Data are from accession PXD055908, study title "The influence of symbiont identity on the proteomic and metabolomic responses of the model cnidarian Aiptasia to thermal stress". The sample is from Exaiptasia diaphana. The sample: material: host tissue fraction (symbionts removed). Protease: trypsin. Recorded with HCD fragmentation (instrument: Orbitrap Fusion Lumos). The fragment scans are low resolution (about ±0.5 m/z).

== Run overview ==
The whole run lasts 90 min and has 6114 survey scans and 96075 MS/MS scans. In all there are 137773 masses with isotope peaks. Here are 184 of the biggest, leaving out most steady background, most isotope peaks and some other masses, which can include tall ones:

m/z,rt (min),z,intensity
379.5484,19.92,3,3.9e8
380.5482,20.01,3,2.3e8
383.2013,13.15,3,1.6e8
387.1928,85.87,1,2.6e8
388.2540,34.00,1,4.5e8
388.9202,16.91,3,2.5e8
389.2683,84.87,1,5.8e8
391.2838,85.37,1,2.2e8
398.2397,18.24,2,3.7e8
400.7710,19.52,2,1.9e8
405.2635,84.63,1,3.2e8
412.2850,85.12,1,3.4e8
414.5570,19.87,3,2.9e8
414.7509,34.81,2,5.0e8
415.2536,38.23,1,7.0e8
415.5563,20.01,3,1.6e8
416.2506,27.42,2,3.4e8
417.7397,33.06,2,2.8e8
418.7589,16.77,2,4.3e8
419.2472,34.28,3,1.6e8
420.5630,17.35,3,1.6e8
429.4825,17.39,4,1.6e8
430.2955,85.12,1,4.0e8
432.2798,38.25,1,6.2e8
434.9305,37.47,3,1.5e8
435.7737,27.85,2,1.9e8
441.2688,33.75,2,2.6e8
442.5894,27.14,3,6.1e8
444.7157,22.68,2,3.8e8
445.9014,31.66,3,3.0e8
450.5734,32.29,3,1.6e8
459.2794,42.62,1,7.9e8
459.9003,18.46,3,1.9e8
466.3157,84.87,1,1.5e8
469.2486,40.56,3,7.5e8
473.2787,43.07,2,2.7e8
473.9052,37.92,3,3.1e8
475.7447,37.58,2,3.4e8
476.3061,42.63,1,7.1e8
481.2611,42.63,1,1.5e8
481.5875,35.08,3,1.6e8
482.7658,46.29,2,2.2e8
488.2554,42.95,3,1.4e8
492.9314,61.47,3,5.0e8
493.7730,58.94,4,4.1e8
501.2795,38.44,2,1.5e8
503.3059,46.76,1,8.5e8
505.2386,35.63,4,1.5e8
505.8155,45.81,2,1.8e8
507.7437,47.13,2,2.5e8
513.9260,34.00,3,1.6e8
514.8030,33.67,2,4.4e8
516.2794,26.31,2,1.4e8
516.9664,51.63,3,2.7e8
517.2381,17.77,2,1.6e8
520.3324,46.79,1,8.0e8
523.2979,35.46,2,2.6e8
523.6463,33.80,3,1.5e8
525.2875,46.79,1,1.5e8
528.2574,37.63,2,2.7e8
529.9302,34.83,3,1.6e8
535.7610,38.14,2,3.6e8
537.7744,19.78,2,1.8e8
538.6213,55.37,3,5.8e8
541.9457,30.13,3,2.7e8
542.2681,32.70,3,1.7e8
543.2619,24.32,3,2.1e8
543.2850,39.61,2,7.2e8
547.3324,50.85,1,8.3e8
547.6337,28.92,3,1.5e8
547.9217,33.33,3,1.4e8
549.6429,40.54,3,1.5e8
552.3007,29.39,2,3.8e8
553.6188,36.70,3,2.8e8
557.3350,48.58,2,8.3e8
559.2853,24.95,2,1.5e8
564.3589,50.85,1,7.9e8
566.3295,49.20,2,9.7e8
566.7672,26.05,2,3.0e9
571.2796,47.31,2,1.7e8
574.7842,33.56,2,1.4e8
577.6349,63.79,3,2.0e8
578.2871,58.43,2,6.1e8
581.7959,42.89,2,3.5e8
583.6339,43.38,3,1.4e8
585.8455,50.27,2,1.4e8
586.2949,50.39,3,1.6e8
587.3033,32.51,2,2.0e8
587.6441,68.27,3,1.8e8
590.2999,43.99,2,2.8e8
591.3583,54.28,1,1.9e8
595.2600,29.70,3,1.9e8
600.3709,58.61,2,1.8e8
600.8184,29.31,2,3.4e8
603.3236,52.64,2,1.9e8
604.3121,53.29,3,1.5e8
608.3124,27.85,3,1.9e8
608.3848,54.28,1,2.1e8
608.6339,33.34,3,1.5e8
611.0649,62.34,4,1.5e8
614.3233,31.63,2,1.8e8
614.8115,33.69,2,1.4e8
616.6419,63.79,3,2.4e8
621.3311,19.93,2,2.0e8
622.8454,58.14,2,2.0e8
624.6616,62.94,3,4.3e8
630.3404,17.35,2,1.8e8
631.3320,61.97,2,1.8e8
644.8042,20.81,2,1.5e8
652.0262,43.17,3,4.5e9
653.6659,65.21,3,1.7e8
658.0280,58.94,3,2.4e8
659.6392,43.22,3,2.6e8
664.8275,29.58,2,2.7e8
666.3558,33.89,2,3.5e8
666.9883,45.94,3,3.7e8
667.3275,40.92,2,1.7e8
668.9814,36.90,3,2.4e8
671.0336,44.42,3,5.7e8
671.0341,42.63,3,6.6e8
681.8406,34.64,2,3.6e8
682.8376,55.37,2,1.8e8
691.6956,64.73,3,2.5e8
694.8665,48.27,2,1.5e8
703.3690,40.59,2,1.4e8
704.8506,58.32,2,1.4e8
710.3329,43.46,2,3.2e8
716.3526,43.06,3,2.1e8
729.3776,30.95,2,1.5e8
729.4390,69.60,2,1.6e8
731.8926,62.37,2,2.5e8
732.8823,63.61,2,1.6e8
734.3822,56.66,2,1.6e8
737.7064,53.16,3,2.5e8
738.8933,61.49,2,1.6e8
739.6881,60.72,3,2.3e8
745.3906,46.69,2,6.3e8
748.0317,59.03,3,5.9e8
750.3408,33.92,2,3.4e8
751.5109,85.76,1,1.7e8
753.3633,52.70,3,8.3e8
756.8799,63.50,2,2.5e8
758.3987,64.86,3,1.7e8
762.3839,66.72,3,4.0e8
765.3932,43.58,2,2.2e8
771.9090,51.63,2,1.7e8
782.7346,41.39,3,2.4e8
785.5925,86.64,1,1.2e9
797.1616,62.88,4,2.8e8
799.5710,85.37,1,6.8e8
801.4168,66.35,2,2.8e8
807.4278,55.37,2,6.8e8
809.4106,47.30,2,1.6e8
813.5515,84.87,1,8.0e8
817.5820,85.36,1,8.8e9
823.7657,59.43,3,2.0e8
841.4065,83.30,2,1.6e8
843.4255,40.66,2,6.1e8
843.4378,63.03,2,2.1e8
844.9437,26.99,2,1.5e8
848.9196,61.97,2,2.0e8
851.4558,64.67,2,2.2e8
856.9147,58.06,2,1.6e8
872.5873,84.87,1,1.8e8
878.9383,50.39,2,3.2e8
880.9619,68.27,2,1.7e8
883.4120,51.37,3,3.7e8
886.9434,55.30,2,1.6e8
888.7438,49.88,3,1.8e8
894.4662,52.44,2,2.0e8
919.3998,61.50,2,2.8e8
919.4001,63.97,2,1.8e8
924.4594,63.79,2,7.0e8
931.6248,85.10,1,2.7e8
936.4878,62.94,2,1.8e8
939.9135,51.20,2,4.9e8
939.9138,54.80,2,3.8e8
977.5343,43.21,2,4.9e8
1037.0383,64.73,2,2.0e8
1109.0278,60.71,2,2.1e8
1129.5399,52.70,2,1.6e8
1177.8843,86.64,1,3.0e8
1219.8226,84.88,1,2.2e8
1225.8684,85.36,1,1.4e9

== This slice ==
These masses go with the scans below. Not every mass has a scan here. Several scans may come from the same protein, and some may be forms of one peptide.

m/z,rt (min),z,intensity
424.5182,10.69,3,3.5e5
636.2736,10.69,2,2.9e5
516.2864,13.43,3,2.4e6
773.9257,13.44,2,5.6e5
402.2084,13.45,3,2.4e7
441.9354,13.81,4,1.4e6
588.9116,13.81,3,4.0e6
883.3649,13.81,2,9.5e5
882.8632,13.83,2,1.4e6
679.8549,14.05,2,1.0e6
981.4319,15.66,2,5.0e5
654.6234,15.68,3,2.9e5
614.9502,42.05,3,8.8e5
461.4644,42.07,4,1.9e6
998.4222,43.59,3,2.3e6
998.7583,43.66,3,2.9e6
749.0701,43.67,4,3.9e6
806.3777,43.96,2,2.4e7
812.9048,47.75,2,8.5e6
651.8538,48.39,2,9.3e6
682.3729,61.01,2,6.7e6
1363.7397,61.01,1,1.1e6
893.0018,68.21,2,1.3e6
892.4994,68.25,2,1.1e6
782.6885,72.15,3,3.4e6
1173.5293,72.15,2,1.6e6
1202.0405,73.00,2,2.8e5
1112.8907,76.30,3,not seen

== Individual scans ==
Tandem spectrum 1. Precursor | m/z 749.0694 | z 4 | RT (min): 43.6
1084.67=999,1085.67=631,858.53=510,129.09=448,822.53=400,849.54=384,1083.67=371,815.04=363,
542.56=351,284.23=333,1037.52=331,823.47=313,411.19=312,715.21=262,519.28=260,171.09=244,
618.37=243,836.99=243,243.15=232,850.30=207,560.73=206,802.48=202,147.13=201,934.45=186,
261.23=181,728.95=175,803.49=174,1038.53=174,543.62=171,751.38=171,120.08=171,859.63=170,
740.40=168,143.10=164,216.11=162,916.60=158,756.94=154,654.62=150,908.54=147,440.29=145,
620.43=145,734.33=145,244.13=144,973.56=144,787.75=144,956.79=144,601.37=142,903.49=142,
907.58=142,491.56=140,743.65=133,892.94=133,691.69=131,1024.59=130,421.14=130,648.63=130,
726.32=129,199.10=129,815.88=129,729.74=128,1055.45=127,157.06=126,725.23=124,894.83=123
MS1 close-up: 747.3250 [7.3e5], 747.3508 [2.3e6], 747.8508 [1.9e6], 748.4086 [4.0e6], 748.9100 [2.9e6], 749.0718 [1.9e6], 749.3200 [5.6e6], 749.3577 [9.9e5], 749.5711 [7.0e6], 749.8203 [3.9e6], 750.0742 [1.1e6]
Fragment annotation:
147.13: y1
261.23: y3
519.28: y5
618.37: y6
822.53: y8
1037.52: y10
849.54: y16++
411.19: b3
620.43: b10++
728.95: b12++
815.04: b14++
858.53: b15++
129.09: y1-H2O
243.15: y3-H2O
120.08: imm. F
1038.53: y10 iso1
Peptide call: SWHPDHFTC[+57.0215]AGC[+57.0215]GDSLQSQGFVEEGGK
ID confidence: secure, 99%
From: Uncharacterized protein (A0A913WTC2)

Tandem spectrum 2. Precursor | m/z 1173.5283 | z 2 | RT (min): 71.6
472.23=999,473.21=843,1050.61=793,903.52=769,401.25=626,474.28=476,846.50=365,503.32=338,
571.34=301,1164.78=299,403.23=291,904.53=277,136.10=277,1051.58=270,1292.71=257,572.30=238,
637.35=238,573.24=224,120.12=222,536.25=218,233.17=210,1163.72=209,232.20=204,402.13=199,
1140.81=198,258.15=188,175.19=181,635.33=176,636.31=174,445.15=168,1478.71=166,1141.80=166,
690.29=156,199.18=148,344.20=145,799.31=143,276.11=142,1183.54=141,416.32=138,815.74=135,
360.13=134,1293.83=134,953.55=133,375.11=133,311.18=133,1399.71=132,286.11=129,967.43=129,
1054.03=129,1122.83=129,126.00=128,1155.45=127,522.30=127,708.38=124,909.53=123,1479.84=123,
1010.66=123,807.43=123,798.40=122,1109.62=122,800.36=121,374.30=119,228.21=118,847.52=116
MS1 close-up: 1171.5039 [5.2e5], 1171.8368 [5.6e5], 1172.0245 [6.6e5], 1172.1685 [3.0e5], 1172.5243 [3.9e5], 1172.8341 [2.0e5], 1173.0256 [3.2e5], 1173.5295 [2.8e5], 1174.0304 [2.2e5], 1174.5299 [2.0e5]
Fragment annotation:
175.19: y1
232.20: y2
416.32: y4
503.32: y5
846.50: y8
903.52: y9
1050.61: y10
1163.72: y11
1292.71: y12
1478.71: y14
199.18: b2
522.30: b4
637.35: b5
708.38: b6
1183.54: b10
344.20: b3-H2O
690.29: b6-H2O
1155.45: a10
1164.78: p-H2O++
120.12: imm. F
136.10: imm. Y
847.52: y8 iso1
904.53: y9 iso1
1051.58: y10 iso1
1293.83: y12 iso1
1479.84: y14 iso1
Peptide call: TPYC[+57.0215]DAC[+57.0215]GEEIFGPFVSAIGR
ID confidence: secure, 99%
From: Uncharacterized protein (A0A913WTC2)

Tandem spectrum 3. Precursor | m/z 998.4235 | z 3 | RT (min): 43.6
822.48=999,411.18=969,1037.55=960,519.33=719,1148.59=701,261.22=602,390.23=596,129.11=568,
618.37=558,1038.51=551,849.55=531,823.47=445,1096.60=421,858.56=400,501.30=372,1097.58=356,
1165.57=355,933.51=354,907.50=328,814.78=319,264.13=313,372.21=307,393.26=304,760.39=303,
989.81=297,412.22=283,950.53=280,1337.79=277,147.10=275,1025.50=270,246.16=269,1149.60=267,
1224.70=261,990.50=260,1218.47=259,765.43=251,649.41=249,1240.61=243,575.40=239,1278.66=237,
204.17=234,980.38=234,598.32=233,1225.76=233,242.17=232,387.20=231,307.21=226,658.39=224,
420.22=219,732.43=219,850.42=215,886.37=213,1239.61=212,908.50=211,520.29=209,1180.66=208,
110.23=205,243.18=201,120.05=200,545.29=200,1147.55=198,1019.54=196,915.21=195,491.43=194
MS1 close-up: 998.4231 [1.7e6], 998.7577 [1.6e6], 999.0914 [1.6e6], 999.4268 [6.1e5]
Same neutral mass as scan 1, in a different charge state and at about the same time. The peaks in common include scan 1's b15++, y1, y3, y5, y6, y8, y10 and y16++.
Fragment annotation:
147.10: y1
204.17: y2
261.22: y3
390.23: y4
519.33: y5
618.37: y6
765.43: y7
822.48: y8
950.53: y9
1037.55: y10
1165.57: y11
1278.66: y12
849.55: y16++
411.18: b3
760.39: b6
1239.61: b10
814.78: b14++
858.56: b15++
915.21: b16++
129.11: y1-H2O
501.30: y5-H2O
933.51: y9-NH3
1019.54: y10-H2O
1147.55: y11-H2O
1148.59: y11-NH3
393.26: b3-H2O
990.50: b8-H2O
246.16: a2
907.50: b7 or y25+++
110.23: imm. H
120.05: imm. F
412.22: b3 iso1
520.29: y5 iso1
823.47: y8 iso1
1038.51: y10 iso1
1149.60: y11-NH3 iso1
Peptide call: SWHPDHFTC[+57.0215]AGC[+57.0215]GDSLQSQGFVEEGGK
ID confidence: secure, 99%
From: Uncharacterized protein (A0A913WTC2)

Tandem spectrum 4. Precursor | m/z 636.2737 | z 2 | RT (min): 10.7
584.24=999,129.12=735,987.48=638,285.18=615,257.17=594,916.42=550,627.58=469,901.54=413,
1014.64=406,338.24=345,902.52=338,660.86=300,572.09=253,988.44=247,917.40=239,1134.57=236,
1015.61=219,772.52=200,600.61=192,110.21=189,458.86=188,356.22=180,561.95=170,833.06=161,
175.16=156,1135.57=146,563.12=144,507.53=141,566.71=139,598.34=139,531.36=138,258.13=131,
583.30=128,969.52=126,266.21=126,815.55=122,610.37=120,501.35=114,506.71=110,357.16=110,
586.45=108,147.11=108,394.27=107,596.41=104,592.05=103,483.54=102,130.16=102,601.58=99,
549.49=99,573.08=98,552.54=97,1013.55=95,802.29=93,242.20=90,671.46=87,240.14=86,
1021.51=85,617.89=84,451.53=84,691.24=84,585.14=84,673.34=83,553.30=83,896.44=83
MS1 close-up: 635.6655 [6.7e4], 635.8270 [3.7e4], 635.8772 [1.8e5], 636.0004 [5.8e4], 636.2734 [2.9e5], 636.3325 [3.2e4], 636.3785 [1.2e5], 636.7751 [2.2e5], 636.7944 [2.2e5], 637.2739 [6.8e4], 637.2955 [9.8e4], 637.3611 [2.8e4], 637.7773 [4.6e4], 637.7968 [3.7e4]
Fragment annotation:
147.11: y1
394.27: y3
531.36: y4
691.24: y5
916.42: y7
458.86: y7++
987.48: y8
1134.57: y9
285.18: b2
356.22: b3
129.12: y1-H2O
673.34: y5-H2O
802.29: y6-NH3
338.24: b3-H2O
257.17: a2
627.58: p-H2O++
917.40: y7 iso1
988.44: y8 iso1
1135.57: y9 iso1
Peptide call: HFAPQC[+57.0215]HSC[+57.0215]K
ID confidence: secure, 99%
From: Uncharacterized protein (A0A913WTC2)

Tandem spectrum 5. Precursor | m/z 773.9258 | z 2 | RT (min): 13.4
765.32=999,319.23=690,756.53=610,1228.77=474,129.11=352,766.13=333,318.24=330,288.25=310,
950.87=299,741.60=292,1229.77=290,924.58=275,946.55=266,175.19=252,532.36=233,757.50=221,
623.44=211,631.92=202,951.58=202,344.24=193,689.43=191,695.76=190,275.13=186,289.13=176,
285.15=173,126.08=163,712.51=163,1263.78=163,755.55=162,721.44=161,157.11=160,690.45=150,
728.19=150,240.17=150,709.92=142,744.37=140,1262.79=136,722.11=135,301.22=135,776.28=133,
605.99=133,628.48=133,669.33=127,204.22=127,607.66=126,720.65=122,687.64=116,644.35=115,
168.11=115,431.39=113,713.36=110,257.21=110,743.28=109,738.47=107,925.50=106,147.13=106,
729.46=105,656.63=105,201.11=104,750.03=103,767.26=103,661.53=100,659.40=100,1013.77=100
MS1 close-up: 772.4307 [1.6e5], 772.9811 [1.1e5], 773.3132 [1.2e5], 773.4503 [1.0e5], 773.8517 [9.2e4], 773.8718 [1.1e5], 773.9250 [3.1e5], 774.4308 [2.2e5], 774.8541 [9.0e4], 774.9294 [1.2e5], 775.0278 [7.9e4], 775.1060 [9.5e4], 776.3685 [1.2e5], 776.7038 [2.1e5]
Fragment annotation:
175.19: y1
319.23: y3
924.58: y9
1262.79: y12
631.92: y12++
285.15: b2
623.44: b5
720.65: b6
1228.77: b11
157.11: y1-H2O
301.22: y3-H2O
129.11: a1
257.21: a2
765.32: p-H2O++
925.50: y9 iso1
1229.77: b11 iso1
Peptide call: RQPIKPPQPADGSR
ID confidence: probable, 90%
From: Uncharacterized protein (A0A913WTC2)

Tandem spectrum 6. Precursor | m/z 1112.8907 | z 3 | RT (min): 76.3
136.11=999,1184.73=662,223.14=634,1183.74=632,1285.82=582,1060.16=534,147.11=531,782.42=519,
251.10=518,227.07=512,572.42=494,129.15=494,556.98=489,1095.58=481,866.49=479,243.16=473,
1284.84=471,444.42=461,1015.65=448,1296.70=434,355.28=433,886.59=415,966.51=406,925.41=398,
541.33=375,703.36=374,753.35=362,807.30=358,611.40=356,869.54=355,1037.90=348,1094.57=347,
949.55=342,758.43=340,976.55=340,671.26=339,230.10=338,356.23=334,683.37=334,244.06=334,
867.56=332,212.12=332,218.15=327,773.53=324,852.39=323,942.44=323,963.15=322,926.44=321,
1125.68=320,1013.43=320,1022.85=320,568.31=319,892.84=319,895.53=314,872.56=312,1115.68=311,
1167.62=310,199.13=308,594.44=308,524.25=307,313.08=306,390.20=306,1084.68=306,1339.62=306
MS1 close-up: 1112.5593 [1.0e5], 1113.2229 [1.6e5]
Fragment annotation:
147.11: y1
218.15: y2
444.42: y4
572.42: y5
758.43: y7
886.59: y8
1015.65: y9
1183.74: y11
1284.84: y12
251.10: b2
753.35: b6
129.15: y1-H2O
223.14: a2
136.11: imm. Y
Peptide call: SYYPELNNDLELEELTQTAPEQSVQLLAK at M+1
ID confidence: probable, 95%
From: ABC-type glutathione-S-conjugate transporter (A0A913XE76)

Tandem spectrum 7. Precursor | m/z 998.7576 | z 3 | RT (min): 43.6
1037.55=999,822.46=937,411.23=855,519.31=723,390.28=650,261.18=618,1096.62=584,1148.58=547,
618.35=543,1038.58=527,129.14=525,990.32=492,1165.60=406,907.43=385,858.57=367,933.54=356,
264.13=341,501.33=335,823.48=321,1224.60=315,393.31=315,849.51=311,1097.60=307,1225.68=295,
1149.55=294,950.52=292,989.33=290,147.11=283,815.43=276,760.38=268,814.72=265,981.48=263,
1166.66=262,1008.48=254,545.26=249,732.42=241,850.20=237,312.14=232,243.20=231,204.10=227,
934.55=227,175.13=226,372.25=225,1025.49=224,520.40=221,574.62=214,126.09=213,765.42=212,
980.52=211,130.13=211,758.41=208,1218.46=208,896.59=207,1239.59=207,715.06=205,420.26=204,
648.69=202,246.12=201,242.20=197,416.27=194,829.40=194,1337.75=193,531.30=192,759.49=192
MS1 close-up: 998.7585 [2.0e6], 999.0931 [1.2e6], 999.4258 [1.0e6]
Fragment annotation:
147.11: y1
204.10: y2
261.18: y3
390.28: y4
519.31: y5
618.35: y6
765.42: y7
822.46: y8
950.52: y9
1037.55: y10
1165.60: y11
849.51: y16++
829.40: y23+++
411.23: b3
312.14: b5++
760.38: b6
907.43: b7
1008.48: b8
1239.59: b10
814.72: b14++
858.57: b15++
129.14: y1-H2O
243.20: y3-H2O
372.25: y4-H2O
501.33: y5-H2O
1148.58: y11-NH3
980.52: a8
520.40: y5 iso1
823.48: y8 iso1
1038.58: y10 iso1
1149.55: y11-NH3 iso1
1166.66: y11 iso1
Peptide call: SWHPDHFTC[+57.0215]AGC[+57.0215]GDSLQSQGFVEEGGK at M+1
ID confidence: secure, 99%
From: Uncharacterized protein (A0A913WTC2)

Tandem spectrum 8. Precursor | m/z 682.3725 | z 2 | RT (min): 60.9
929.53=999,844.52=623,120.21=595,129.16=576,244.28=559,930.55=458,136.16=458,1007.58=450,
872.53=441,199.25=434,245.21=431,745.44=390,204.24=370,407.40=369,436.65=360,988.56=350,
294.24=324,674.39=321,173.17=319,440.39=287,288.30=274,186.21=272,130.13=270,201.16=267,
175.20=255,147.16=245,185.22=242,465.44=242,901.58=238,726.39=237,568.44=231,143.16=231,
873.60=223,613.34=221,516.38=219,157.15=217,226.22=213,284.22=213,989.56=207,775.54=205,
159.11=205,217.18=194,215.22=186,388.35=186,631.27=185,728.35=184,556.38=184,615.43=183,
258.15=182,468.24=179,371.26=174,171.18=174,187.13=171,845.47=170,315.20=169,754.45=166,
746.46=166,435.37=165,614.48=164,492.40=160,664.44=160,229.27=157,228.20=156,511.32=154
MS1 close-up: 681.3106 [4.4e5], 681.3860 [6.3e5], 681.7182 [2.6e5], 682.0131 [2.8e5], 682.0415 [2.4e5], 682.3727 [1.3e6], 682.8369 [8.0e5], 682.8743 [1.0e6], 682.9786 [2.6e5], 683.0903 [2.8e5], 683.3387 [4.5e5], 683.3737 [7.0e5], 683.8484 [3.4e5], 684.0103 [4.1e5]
Fragment annotation:
147.16: y1
204.24: y2
388.35: y4
516.38: y5
615.43: y6
775.54: y7
872.53: y8
436.65: y8++
929.53: y9
465.44: y9++
435.37: b4
492.40: b5
129.16: y1-H2O
186.21: y2-H2O
371.26: y4-NH3
294.24: a3
873.60: y8 iso1
930.55: y9 iso1
Peptide call: [-17.0265]-QPIIGPC[+57.0215]VQAIGK
ID confidence: secure, 99%
From: Uncharacterized protein (A0A913WTC2)

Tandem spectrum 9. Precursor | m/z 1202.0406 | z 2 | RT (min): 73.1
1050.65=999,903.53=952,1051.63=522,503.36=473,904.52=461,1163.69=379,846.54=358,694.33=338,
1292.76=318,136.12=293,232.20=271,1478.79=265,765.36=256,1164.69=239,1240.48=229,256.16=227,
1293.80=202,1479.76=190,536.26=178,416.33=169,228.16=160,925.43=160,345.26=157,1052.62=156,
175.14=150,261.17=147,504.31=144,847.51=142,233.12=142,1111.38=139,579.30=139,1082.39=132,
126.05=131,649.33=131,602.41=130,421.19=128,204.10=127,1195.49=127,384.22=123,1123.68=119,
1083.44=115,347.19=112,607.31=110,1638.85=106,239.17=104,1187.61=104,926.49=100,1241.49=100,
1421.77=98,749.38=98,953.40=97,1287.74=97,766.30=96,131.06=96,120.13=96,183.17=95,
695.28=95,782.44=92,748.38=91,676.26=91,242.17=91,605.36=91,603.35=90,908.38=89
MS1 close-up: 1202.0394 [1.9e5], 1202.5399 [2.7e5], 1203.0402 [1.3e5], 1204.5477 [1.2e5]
Compared with scan 2, this peptide measures about 57.02 Da heavier. Recurring here: that scan's y4, y5, y8, y9, y10, y11, y12 and y14. Shifted by that mass: scan 2's b2 to 256.16, b4 to 579.30, b5 to 694.33, b6 to 765.36, b10 to 1240.48.
Fragment annotation:
175.14: y1
232.20: y2
345.26: y3
416.33: y4
503.36: y5
602.41: y6
749.38: y7
846.54: y8
903.53: y9
1050.65: y10
1163.69: y11
1292.76: y12
1421.77: y13
1478.79: y14
1638.85: y15
256.16: b2
579.30: b4
694.33: b5
765.36: b6
925.43: b7
1111.38: b9
1240.48: b10
239.17: b2-NH3
676.26: b5-H2O
908.38: b7-NH3
131.06: a1
228.16: a2
120.13: imm. F
136.12: imm. Y
504.31: y5 iso1
695.28: b5 iso1
766.30: b6 iso1
847.51: y8 iso1
904.52: y9 iso1
926.49: b7 iso1
1051.63: y10 iso1
1164.69: y11 iso1
1241.49: b10 iso1
1293.80: y12 iso1
1479.76: y14 iso1
Peptide call: [+57.0215]-TPYC[+57.0215]DAC[+57.0215]GEEIFGPFVSAIGR
ID confidence: uncertain, 50%
From: Uncharacterized protein (A0A913WTC2), if the peptide is right

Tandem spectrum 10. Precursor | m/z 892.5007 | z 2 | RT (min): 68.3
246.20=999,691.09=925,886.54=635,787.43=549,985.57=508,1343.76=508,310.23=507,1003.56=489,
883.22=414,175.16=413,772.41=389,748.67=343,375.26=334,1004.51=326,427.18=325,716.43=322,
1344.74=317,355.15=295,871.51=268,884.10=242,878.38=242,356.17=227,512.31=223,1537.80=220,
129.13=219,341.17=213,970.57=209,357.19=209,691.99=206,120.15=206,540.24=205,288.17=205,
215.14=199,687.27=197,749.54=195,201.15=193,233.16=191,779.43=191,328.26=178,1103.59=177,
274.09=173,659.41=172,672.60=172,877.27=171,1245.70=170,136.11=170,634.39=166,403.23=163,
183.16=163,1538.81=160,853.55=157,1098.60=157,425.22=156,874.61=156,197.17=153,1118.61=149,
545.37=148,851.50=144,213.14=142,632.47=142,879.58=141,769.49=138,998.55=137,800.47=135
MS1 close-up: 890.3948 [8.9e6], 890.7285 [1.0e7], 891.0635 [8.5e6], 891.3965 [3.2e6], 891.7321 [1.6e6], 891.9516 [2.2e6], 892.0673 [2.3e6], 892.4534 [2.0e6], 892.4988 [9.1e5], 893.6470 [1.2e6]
Fragment annotation:
175.16: y1
288.17: y2
403.23: y3
1003.56: y9
1118.61: y10
1343.76: y12
672.60: y12++
215.14: b2
328.26: b3
878.38: b8
197.17: b2-H2O
310.23: b3-H2O
883.22: p-H2O++
120.15: imm. F
1004.51: y9 iso1
1344.74: y12 iso1
Peptide call: LTIIPQDPVLFSGDLR
ID confidence: secure, 99%
From: ABC-type glutathione-S-conjugate transporter (A0A913XE76)

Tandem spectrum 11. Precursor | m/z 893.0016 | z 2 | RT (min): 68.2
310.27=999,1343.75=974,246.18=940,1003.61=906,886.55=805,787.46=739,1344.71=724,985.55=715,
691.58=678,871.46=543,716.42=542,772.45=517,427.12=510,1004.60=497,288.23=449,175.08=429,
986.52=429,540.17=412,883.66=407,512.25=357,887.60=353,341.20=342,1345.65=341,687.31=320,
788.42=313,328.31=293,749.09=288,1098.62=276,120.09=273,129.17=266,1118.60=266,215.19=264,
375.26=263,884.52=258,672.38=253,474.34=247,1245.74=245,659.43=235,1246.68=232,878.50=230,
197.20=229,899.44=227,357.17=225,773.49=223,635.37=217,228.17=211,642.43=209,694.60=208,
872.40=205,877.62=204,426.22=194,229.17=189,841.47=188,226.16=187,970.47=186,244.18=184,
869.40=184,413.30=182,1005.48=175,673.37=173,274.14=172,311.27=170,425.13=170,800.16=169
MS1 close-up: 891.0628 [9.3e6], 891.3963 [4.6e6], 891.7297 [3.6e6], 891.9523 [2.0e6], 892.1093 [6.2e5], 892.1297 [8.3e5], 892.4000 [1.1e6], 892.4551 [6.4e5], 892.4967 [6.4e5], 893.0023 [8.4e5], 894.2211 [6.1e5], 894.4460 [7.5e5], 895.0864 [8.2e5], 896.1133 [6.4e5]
Fragment annotation:
175.08: y1
288.23: y2
694.60: y6
1003.61: y9
1118.60: y10
1343.75: y12
672.38: y12++
215.19: b2
328.31: b3
878.50: b8
197.20: b2-H2O
310.27: b3-H2O
413.30: a4
883.66: p-H2O++
120.09: imm. F
1004.60: y9 iso1
1344.71: y12 iso1
Peptide call: LTIIPQDPVLFSGDLR at M+1
ID confidence: secure, 99%
From: ABC-type glutathione-S-conjugate transporter (A0A913XE76)

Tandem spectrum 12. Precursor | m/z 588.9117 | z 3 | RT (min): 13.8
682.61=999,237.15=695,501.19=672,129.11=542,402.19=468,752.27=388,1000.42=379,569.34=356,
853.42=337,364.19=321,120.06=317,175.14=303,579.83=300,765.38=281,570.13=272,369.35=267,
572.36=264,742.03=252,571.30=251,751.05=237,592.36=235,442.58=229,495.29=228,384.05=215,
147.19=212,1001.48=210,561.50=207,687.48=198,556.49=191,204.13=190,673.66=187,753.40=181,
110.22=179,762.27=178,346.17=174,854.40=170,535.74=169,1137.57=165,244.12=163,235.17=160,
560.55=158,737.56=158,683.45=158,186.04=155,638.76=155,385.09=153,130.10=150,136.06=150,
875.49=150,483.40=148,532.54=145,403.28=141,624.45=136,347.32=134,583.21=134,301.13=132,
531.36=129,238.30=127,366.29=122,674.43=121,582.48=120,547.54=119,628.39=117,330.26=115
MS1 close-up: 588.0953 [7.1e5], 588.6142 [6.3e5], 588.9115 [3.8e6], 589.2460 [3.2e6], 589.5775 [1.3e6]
Fragment annotation:
147.19: y1
204.13: y2
364.19: y3
592.36: y5
752.27: y6
853.42: y7
1000.42: y8
1137.57: y9
569.34: y9++
682.61: y11++
751.05: y12++
402.19: b3
628.39: b5
765.38: b6
129.11: y1-H2O
346.17: y3-H2O
742.03: y12-H2O++
237.15: a2
501.19: y8++ or y12+++
583.21: p-H2O+++
110.22: imm. H
120.06: imm. F
136.06: imm. Y
403.28: b3 iso1
753.40: y6 iso1
854.40: y7 iso1
1001.48: y8 iso1
Peptide call: TYHPEHFTC[+57.0215]NNC[+57.0215]GK
ID confidence: secure, 99%
From: Uncharacterized protein (A0A913WTC2)

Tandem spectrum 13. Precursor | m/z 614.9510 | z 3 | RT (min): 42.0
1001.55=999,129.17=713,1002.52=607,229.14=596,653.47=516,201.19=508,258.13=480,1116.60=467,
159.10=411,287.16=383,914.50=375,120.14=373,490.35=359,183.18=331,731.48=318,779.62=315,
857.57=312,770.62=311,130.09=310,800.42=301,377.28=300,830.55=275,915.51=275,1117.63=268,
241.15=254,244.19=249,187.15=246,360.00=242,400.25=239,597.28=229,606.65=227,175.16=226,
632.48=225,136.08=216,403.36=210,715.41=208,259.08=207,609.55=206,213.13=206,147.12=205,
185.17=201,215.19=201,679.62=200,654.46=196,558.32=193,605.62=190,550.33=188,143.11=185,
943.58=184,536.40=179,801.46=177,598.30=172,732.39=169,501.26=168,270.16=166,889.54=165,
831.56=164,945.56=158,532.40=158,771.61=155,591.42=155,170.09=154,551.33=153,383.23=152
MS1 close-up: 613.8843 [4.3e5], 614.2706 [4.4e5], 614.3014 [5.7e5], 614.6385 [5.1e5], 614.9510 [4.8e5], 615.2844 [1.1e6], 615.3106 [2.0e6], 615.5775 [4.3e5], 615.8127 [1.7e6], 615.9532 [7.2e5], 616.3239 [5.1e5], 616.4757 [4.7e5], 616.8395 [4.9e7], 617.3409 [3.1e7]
Fragment annotation:
147.12: y1
400.25: y6++
679.62: y11++
779.62: y13++
129.17: y1-H2O
377.28: b7-H2O++
258.13: a2
591.42: b10++ or y4
120.14: imm. F
159.10: imm. W
Peptide call: WVEAIGDSWHAHC[+57.0215]FK
ID confidence: probable, 90%
From: Uncharacterized protein (A0A913WTC2)

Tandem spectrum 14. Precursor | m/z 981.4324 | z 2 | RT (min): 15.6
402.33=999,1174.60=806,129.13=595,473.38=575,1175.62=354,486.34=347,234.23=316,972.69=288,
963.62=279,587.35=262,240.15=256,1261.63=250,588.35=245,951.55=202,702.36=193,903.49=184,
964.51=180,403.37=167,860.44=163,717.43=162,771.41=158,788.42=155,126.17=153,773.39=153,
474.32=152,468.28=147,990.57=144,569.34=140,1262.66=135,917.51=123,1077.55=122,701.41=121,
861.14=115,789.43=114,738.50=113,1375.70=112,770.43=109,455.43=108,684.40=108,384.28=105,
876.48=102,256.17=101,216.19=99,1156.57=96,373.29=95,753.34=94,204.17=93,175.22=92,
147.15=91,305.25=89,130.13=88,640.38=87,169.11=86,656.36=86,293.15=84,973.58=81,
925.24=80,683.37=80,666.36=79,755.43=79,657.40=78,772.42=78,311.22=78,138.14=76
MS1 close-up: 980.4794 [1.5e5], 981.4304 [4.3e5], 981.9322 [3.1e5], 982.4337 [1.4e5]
Fragment annotation:
147.15: y1
234.23: y2
305.25: y3
402.33: y4
473.38: y5
588.35: y6
717.43: y7
903.49: y9
990.57: y10
1077.55: y11
1174.60: y12
1261.63: y13
1375.70: y14
860.44: y17++
925.24: y18++
486.34: b4
587.35: b5
701.41: b6
788.42: b7
129.13: y1-H2O
216.19: y2-H2O
384.28: y4-H2O
455.43: y5-H2O
1156.57: y12-H2O
468.28: b4-H2O
569.34: b5-H2O
683.37: b6-H2O
684.40: b6-NH3
770.43: b7-H2O
771.41: b7-NH3
972.69: p-H2O++
403.37: y4 iso1
474.32: y5 iso1
772.42: b7-NH3 iso1
1175.62: y12 iso1
1262.66: y13 iso1
Peptide call: [+42.0106]-AEKDTNSPSSGEEDAPASK
ID confidence: secure, 99%
From: b(0,+)-type amino acid transporter 1 (A0A913WU34)

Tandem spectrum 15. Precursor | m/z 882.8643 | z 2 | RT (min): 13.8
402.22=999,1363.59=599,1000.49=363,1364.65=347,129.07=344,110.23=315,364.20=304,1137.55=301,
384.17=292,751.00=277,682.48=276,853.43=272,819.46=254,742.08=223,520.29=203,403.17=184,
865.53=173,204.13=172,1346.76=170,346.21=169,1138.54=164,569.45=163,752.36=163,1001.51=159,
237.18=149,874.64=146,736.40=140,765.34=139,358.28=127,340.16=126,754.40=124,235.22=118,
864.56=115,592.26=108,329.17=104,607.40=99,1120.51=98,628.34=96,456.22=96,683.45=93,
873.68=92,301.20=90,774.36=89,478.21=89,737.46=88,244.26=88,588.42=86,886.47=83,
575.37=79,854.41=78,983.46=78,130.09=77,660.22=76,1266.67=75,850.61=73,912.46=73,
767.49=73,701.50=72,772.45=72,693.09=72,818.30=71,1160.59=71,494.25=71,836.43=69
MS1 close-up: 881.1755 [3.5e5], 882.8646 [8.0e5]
The same neutral mass as scan 12, in a different charge state and at about the same time. The peaks in common include that scan's y5, y6, y7, y8, y9, y9++, y11++ and y12++.
Fragment annotation:
204.13: y2
364.20: y3
478.21: y4
592.26: y5
752.36: y6
853.43: y7
1000.49: y8
1137.55: y9
569.45: y9++
1266.67: y10
1363.59: y11
682.48: y11++
751.00: y12++
402.22: b3
628.34: b5
765.34: b6
912.46: b7
701.50: b11++
129.07: y1-H2O
346.21: y3-H2O
575.37: y5-NH3
836.43: y7-NH3
983.46: y8-NH3
1120.51: y9-NH3
384.17: b3-H2O
772.45: b12-H2O++
237.18: a2
110.23: imm. H
403.17: b3 iso1
854.41: y7 iso1
1001.51: y8 iso1
1138.54: y9 iso1
1364.65: y11 iso1
Peptide call: TYHPEHFTC[+57.0215]NNC[+57.0215]GK
ID confidence: secure, 99%
From: Uncharacterized protein (A0A913WTC2)

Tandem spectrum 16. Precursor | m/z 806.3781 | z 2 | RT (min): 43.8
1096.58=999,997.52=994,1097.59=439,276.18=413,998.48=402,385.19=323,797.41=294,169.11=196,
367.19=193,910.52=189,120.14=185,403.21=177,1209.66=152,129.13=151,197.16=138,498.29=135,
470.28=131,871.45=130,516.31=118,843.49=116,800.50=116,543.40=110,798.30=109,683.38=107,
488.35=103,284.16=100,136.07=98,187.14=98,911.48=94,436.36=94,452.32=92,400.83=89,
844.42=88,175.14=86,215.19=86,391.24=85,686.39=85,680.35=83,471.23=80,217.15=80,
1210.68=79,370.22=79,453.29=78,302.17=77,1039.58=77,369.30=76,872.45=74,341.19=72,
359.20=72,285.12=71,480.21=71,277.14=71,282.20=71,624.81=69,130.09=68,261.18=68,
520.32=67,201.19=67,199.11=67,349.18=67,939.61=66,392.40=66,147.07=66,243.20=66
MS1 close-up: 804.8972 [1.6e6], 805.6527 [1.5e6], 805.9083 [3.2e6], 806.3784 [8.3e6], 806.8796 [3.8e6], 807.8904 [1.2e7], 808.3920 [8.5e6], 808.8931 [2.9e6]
Fragment annotation:
175.14: y1
276.18: y2
391.24: y3
520.32: y4
683.38: y5
797.41: y6
910.52: y7
997.52: y8
1096.58: y9
1209.66: y10
187.14: b2
302.17: b3
403.21: b4
516.31: b5
169.11: b2-H2O
284.16: b3-H2O
385.19: b4-H2O
498.29: b5-H2O
488.35: a5
136.07: imm. Y
798.30: y6 iso1
998.48: y8 iso1
1097.59: y9 iso1
1210.68: y10 iso1
Peptide call: EGDTIVSINYEDTR
ID confidence: secure, 99%
From: Uncharacterized protein (A0A913WTC2)

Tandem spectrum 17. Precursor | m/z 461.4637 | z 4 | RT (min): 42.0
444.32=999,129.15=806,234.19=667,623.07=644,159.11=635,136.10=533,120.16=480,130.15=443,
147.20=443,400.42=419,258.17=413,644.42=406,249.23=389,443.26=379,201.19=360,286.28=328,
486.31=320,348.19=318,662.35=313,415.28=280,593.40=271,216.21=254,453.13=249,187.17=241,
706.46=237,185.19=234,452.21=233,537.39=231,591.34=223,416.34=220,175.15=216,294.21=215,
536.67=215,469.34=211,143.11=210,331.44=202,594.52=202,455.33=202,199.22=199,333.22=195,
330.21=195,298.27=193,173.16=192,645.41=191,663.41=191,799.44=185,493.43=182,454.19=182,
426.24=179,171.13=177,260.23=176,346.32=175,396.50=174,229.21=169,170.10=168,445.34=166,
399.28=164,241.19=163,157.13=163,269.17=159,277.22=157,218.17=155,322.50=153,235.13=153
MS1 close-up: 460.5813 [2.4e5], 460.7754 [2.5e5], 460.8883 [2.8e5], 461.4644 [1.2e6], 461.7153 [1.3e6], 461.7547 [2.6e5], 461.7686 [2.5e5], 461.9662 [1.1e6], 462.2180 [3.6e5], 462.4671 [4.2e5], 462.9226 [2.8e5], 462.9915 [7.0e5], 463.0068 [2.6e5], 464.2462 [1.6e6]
Fragment annotation:
147.20: y1
294.21: y2
591.34: y4
662.35: y5
799.44: y6
400.42: y6++
493.43: y7++
623.07: y10++
286.28: b2
415.28: b3
486.31: b4
129.15: y1-H2O
277.22: y2-NH3
644.42: y5-H2O
258.17: a2
120.16: imm. F
159.11: imm. W
645.41: y5-H2O iso1
Peptide call: WVEAIGDSWHAHC[+57.0215]FK
ID confidence: secure, 99%
From: Uncharacterized protein (A0A913WTC2)

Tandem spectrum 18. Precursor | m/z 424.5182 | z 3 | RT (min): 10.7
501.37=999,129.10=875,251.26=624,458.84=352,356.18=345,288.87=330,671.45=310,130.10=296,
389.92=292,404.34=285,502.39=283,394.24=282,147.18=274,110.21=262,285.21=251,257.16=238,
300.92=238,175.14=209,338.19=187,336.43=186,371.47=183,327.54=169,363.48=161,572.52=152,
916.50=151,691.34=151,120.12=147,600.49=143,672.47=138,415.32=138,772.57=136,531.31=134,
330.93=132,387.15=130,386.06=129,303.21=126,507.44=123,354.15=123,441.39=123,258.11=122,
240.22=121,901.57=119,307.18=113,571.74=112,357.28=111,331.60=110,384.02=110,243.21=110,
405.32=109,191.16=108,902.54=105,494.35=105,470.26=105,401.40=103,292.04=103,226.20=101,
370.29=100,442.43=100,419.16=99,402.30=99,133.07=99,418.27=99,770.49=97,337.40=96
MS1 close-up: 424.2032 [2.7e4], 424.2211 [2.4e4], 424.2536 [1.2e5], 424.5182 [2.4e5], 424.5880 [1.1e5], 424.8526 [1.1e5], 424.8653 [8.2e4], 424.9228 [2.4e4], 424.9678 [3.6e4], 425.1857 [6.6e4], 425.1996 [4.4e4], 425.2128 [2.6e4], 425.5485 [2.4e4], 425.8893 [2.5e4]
Same neutral mass as scan 4, in a different charge state and at about the same time. The peaks in common include scan 4's b2, b3, y1, y3, y4, y5, y7 and y7++.
Fragment annotation:
147.18: y1
307.18: y2
394.24: y3
531.31: y4
691.34: y5
916.50: y7
458.84: y7++
494.35: y8++
285.21: b2
356.18: b3
371.47: b6++
129.10: y1-H2O
338.19: b3-H2O
257.16: a2
120.12: imm. F
357.28: b3 iso1
Peptide call: HFAPQC[+57.0215]HSC[+57.0215]K
ID confidence: secure, 99%
From: Uncharacterized protein (A0A913WTC2)

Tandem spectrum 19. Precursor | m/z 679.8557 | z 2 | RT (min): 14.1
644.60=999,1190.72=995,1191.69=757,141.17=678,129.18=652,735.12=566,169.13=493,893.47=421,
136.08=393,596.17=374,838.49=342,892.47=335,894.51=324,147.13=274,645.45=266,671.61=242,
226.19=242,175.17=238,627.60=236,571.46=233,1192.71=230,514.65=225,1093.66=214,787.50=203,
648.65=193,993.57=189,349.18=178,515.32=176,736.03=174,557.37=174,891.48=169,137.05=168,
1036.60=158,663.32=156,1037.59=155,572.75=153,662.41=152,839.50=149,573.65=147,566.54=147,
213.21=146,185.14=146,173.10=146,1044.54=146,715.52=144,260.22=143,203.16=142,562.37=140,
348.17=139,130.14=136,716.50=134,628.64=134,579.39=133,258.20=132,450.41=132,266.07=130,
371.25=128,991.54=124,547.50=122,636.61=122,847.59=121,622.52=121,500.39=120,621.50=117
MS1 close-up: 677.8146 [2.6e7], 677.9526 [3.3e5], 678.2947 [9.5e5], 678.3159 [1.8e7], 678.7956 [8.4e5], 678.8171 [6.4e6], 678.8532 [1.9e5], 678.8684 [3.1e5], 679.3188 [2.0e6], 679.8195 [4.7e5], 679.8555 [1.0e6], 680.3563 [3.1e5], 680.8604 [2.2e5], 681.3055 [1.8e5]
Fragment annotation:
147.13: y1
260.22: y2
838.49: y7
1036.60: y9
1093.66: y10
547.50: y10++
1190.72: y11
596.17: y11++
644.60: y12++
169.13: b2
266.07: b3
129.18: y1-H2O
141.17: a2
371.25: y3-H2O or y6++
839.50: y7 iso1
1191.69: y11 iso1
Peptide call: APPGPTPSHQEIK
ID confidence: secure, 99%
From: Uncharacterized protein (A0A913WTC2)

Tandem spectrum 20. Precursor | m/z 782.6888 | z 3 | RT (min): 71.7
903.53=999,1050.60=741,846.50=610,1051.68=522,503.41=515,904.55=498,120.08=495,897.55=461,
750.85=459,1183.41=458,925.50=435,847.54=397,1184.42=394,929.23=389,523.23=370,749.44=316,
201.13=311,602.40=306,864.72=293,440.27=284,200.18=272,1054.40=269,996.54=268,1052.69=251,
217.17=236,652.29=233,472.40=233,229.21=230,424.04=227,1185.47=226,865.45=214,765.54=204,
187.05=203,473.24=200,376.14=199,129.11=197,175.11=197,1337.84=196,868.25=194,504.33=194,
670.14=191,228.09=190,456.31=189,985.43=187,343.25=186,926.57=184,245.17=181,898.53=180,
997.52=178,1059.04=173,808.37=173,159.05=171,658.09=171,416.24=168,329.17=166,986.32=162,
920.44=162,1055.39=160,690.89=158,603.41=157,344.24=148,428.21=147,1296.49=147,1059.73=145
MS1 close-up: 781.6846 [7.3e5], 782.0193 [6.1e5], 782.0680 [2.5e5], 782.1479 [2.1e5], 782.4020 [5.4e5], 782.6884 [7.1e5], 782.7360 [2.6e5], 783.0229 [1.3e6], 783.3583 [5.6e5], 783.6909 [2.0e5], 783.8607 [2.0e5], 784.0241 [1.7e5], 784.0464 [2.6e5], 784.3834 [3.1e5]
The same neutral mass as scan 2, at another charge and at about the same time. The peaks in common include scan 2's b10, y1, y4, y5, y8, y9 and y10.
Fragment annotation:
175.11: y1
416.24: y4
503.41: y5
602.40: y6
749.44: y7
846.50: y8
424.04: y8++
903.53: y9
1050.60: y10
868.25: b7
1054.40: b9
1183.41: b10
1296.49: b11
750.85: b13++
120.08: imm. F
504.33: y5 iso1
603.41: y6 iso1
847.54: y8 iso1
904.55: y9 iso1
1051.68: y10 iso1
1055.39: b9 iso1
1184.42: b10 iso1
Peptide call: TPYC[+57.0215]DAC[+57.0215]GEEIFGPFVSAIGR
ID confidence: secure, 99%
From: Uncharacterized protein (A0A913WTC2)

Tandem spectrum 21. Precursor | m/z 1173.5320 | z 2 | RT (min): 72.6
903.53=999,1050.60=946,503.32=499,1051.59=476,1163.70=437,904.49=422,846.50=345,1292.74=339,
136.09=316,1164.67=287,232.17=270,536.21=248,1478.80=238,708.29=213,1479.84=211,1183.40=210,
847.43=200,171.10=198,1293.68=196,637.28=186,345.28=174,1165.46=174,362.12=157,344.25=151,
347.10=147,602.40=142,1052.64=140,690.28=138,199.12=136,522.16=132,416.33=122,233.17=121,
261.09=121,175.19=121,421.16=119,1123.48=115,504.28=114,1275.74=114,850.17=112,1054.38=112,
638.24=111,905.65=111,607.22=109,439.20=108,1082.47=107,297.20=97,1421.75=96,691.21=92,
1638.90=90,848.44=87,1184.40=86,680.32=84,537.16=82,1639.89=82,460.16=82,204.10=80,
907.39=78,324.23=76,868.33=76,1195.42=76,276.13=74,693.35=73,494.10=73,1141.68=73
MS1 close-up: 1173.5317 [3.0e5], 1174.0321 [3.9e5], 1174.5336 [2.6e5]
The same neutral mass as scan 20, in a different charge state. The peaks in common include that scan's b10, y1, y4, y5, y6, y8, y9 and y10.
Fragment annotation:
175.19: y1
232.17: y2
345.28: y3
416.33: y4
503.32: y5
602.40: y6
846.50: y8
903.53: y9
1050.60: y10
1163.70: y11
1292.74: y12
1421.75: y13
1478.80: y14
1638.90: y15
199.12: b2
362.12: b3
522.16: b4
637.28: b5
708.29: b6
868.33: b7
1054.38: b9
1183.40: b10
1275.74: y12-NH3
344.25: b3-H2O
690.28: b6-H2O
850.17: b7-H2O
907.39: b8-H2O
171.10: a2
494.10: a4
680.32: a6
136.09: imm. Y
847.43: y8 iso1
904.49: y9 iso1
1051.59: y10 iso1
1184.40: b10 iso1
1293.68: y12 iso1
1479.84: y14 iso1
1639.89: y15 iso1
Peptide call: TPYC[+57.0215]DAC[+57.0215]GEEIFGPFVSAIGR
ID confidence: secure, 99%
From: Uncharacterized protein (A0A913WTC2)

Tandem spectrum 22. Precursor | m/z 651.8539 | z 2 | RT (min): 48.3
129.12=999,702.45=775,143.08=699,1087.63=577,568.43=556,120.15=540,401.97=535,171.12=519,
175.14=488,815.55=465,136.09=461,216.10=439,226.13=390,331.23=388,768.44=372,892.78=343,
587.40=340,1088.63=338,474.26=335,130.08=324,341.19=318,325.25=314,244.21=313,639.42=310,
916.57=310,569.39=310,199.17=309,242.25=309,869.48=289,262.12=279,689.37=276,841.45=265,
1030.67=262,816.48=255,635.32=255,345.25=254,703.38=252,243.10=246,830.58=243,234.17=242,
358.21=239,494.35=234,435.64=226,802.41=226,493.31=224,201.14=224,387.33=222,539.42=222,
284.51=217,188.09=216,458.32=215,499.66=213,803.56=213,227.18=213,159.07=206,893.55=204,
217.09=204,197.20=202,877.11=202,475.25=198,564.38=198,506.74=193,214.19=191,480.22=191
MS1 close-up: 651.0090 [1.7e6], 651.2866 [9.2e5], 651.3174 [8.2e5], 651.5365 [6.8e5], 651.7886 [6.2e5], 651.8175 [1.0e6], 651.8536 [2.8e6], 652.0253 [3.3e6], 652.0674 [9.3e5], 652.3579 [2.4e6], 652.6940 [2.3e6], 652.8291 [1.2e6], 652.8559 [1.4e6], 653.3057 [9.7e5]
Fragment annotation:
175.14: y1
387.33: y3
474.26: y4
587.40: y5
702.45: y6
815.55: y7
916.57: y8
1030.67: y9
1087.63: y10
216.10: b2
188.09: a2
703.38: y6 iso1
816.48: y7 iso1
1088.63: y10 iso1
Peptide call: NTGNTLDLSVLR
ID confidence: secure, 99%
From: Uncharacterized protein (A0A913WTC2)

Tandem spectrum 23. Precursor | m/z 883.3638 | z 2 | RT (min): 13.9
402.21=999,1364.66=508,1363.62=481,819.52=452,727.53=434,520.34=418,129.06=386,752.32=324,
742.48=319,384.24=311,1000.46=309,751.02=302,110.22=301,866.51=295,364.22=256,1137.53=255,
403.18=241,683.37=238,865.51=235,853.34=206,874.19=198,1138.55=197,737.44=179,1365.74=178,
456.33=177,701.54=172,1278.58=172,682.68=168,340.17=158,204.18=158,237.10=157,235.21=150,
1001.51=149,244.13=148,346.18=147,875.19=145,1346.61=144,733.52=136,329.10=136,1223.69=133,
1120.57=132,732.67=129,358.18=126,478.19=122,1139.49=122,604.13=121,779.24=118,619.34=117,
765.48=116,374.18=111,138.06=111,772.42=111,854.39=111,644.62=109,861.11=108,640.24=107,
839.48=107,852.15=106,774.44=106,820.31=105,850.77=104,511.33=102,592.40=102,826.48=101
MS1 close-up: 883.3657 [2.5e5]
Fragment annotation:
204.18: y2
364.22: y3
478.19: y4
592.40: y5
752.32: y6
853.34: y7
1000.46: y8
1137.53: y9
1363.62: y11
751.02: y12++
402.21: b3
765.48: b6
701.54: b11++
129.06: y1-H2O
346.18: y3-H2O
1346.61: y11-NH3
384.24: b3-H2O
237.10: a2
374.18: a3
737.44: a6
874.19: p-H2O++
110.22: imm. H
403.18: b3 iso1
854.39: y7 iso1
1001.51: y8 iso1
1138.55: y9 iso1
1364.66: y11 iso1
Peptide call: TYHPEHFTC[+57.0215]NNC[+57.0215]GK at M+1
ID confidence: secure, 99%
From: Uncharacterized protein (A0A913WTC2)

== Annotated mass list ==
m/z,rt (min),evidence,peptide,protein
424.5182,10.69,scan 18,HFAPQC[+57.0215]HSC[+57.0215]K,Uncharacterized protein (A0A913WTC2)
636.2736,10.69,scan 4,HFAPQC[+57.0215]HSC[+57.0215]K,Uncharacterized protein (A0A913WTC2)
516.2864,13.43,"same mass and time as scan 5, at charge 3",RQPIKPPQPADGSR,Uncharacterized protein (A0A913WTC2)
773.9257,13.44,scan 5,RQPIKPPQPADGSR,Uncharacterized protein (A0A913WTC2)
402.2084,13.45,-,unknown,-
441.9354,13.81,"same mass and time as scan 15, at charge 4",TYHPEHFTC[+57.0215]NNC[+57.0215]GK,Uncharacterized protein (A0A913WTC2)
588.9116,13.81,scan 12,TYHPEHFTC[+57.0215]NNC[+57.0215]GK,Uncharacterized protein (A0A913WTC2)
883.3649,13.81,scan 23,TYHPEHFTC[+57.0215]NNC[+57.0215]GK at M+1,Uncharacterized protein (A0A913WTC2)
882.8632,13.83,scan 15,TYHPEHFTC[+57.0215]NNC[+57.0215]GK,Uncharacterized protein (A0A913WTC2)
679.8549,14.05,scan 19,APPGPTPSHQEIK,Uncharacterized protein (A0A913WTC2)
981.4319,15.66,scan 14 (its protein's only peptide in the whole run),[+42.0106]-AEKDTNSPSSGEEDAPASK,"b(0,+)-type amino acid transporter 1 (A0A913WU34) (rests on one peptide)"
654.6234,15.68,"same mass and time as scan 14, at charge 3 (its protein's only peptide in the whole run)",[+42.0106]-AEKDTNSPSSGEEDAPASK,"b(0,+)-type amino acid transporter 1 (A0A913WU34) (rests on one peptide)"
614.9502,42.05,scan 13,WVEAIGDSWHAHC[+57.0215]FK,Uncharacterized protein (A0A913WTC2)
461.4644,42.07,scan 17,WVEAIGDSWHAHC[+57.0215]FK,Uncharacterized protein (A0A913WTC2)
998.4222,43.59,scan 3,SWHPDHFTC[+57.0215]AGC[+57.0215]GDSLQSQGFVEEGGK,Uncharacterized protein (A0A913WTC2)
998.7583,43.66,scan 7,SWHPDHFTC[+57.0215]AGC[+57.0215]GDSLQSQGFVEEGGK at M+1,Uncharacterized protein (A0A913WTC2)
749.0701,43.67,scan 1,SWHPDHFTC[+57.0215]AGC[+57.0215]GDSLQSQGFVEEGGK,Uncharacterized protein (A0A913WTC2)
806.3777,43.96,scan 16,EGDTIVSINYEDTR,Uncharacterized protein (A0A913WTC2)
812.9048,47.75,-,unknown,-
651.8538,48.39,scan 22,NTGNTLDLSVLR,Uncharacterized protein (A0A913WTC2)
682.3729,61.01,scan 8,[-17.0265]-QPIIGPC[+57.0215]VQAIGK,Uncharacterized protein (A0A913WTC2)
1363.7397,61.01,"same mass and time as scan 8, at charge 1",[-17.0265]-QPIIGPC[+57.0215]VQAIGK,Uncharacterized protein (A0A913WTC2)
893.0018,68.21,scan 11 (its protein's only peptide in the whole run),LTIIPQDPVLFSGDLR at M+1,ABC-type glutathione-S-conjugate transporter (A0A913XE76) (rests on one peptide)
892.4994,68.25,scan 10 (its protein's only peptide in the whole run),LTIIPQDPVLFSGDLR,ABC-type glutathione-S-conjugate transporter (A0A913XE76) (rests on one peptide)
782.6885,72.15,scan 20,TPYC[+57.0215]DAC[+57.0215]GEEIFGPFVSAIGR,Uncharacterized protein (A0A913WTC2)
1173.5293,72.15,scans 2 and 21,TPYC[+57.0215]DAC[+57.0215]GEEIFGPFVSAIGR,Uncharacterized protein (A0A913WTC2)
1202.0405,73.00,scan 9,[+57.0215]-TPYC[+57.0215]DAC[+57.0215]GEEIFGPFVSAIGR (uncertain),"Uncharacterized protein (A0A913WTC2), if the peptide is right"
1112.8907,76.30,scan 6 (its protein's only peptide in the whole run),SYYPELNNDLELEELTQTAPEQSVQLLAK at M+1,ABC-type glutathione-S-conjugate transporter (A0A913XE76) (rests on one peptide)

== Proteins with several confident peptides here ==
- Scans 1, 2, 3, 4, 5, 7, 8, 12, 13, 15, 16, 17, 18, 19, 20, 21, 22 and 23: 10 peptides of Uncharacterized protein (A0A913WTC2). These scans cover residues 48-61, 74-85, 372-446, 456-492 and 533-547 of its 575 residues. Scan 9 may belong here too.
- Scans 6, 10 and 11: 2 peptides of ABC-type glutathione-S-conjugate transporter (A0A913XE76). These scans cover residues 33-61 and 1354-1369 of its 1515 residues.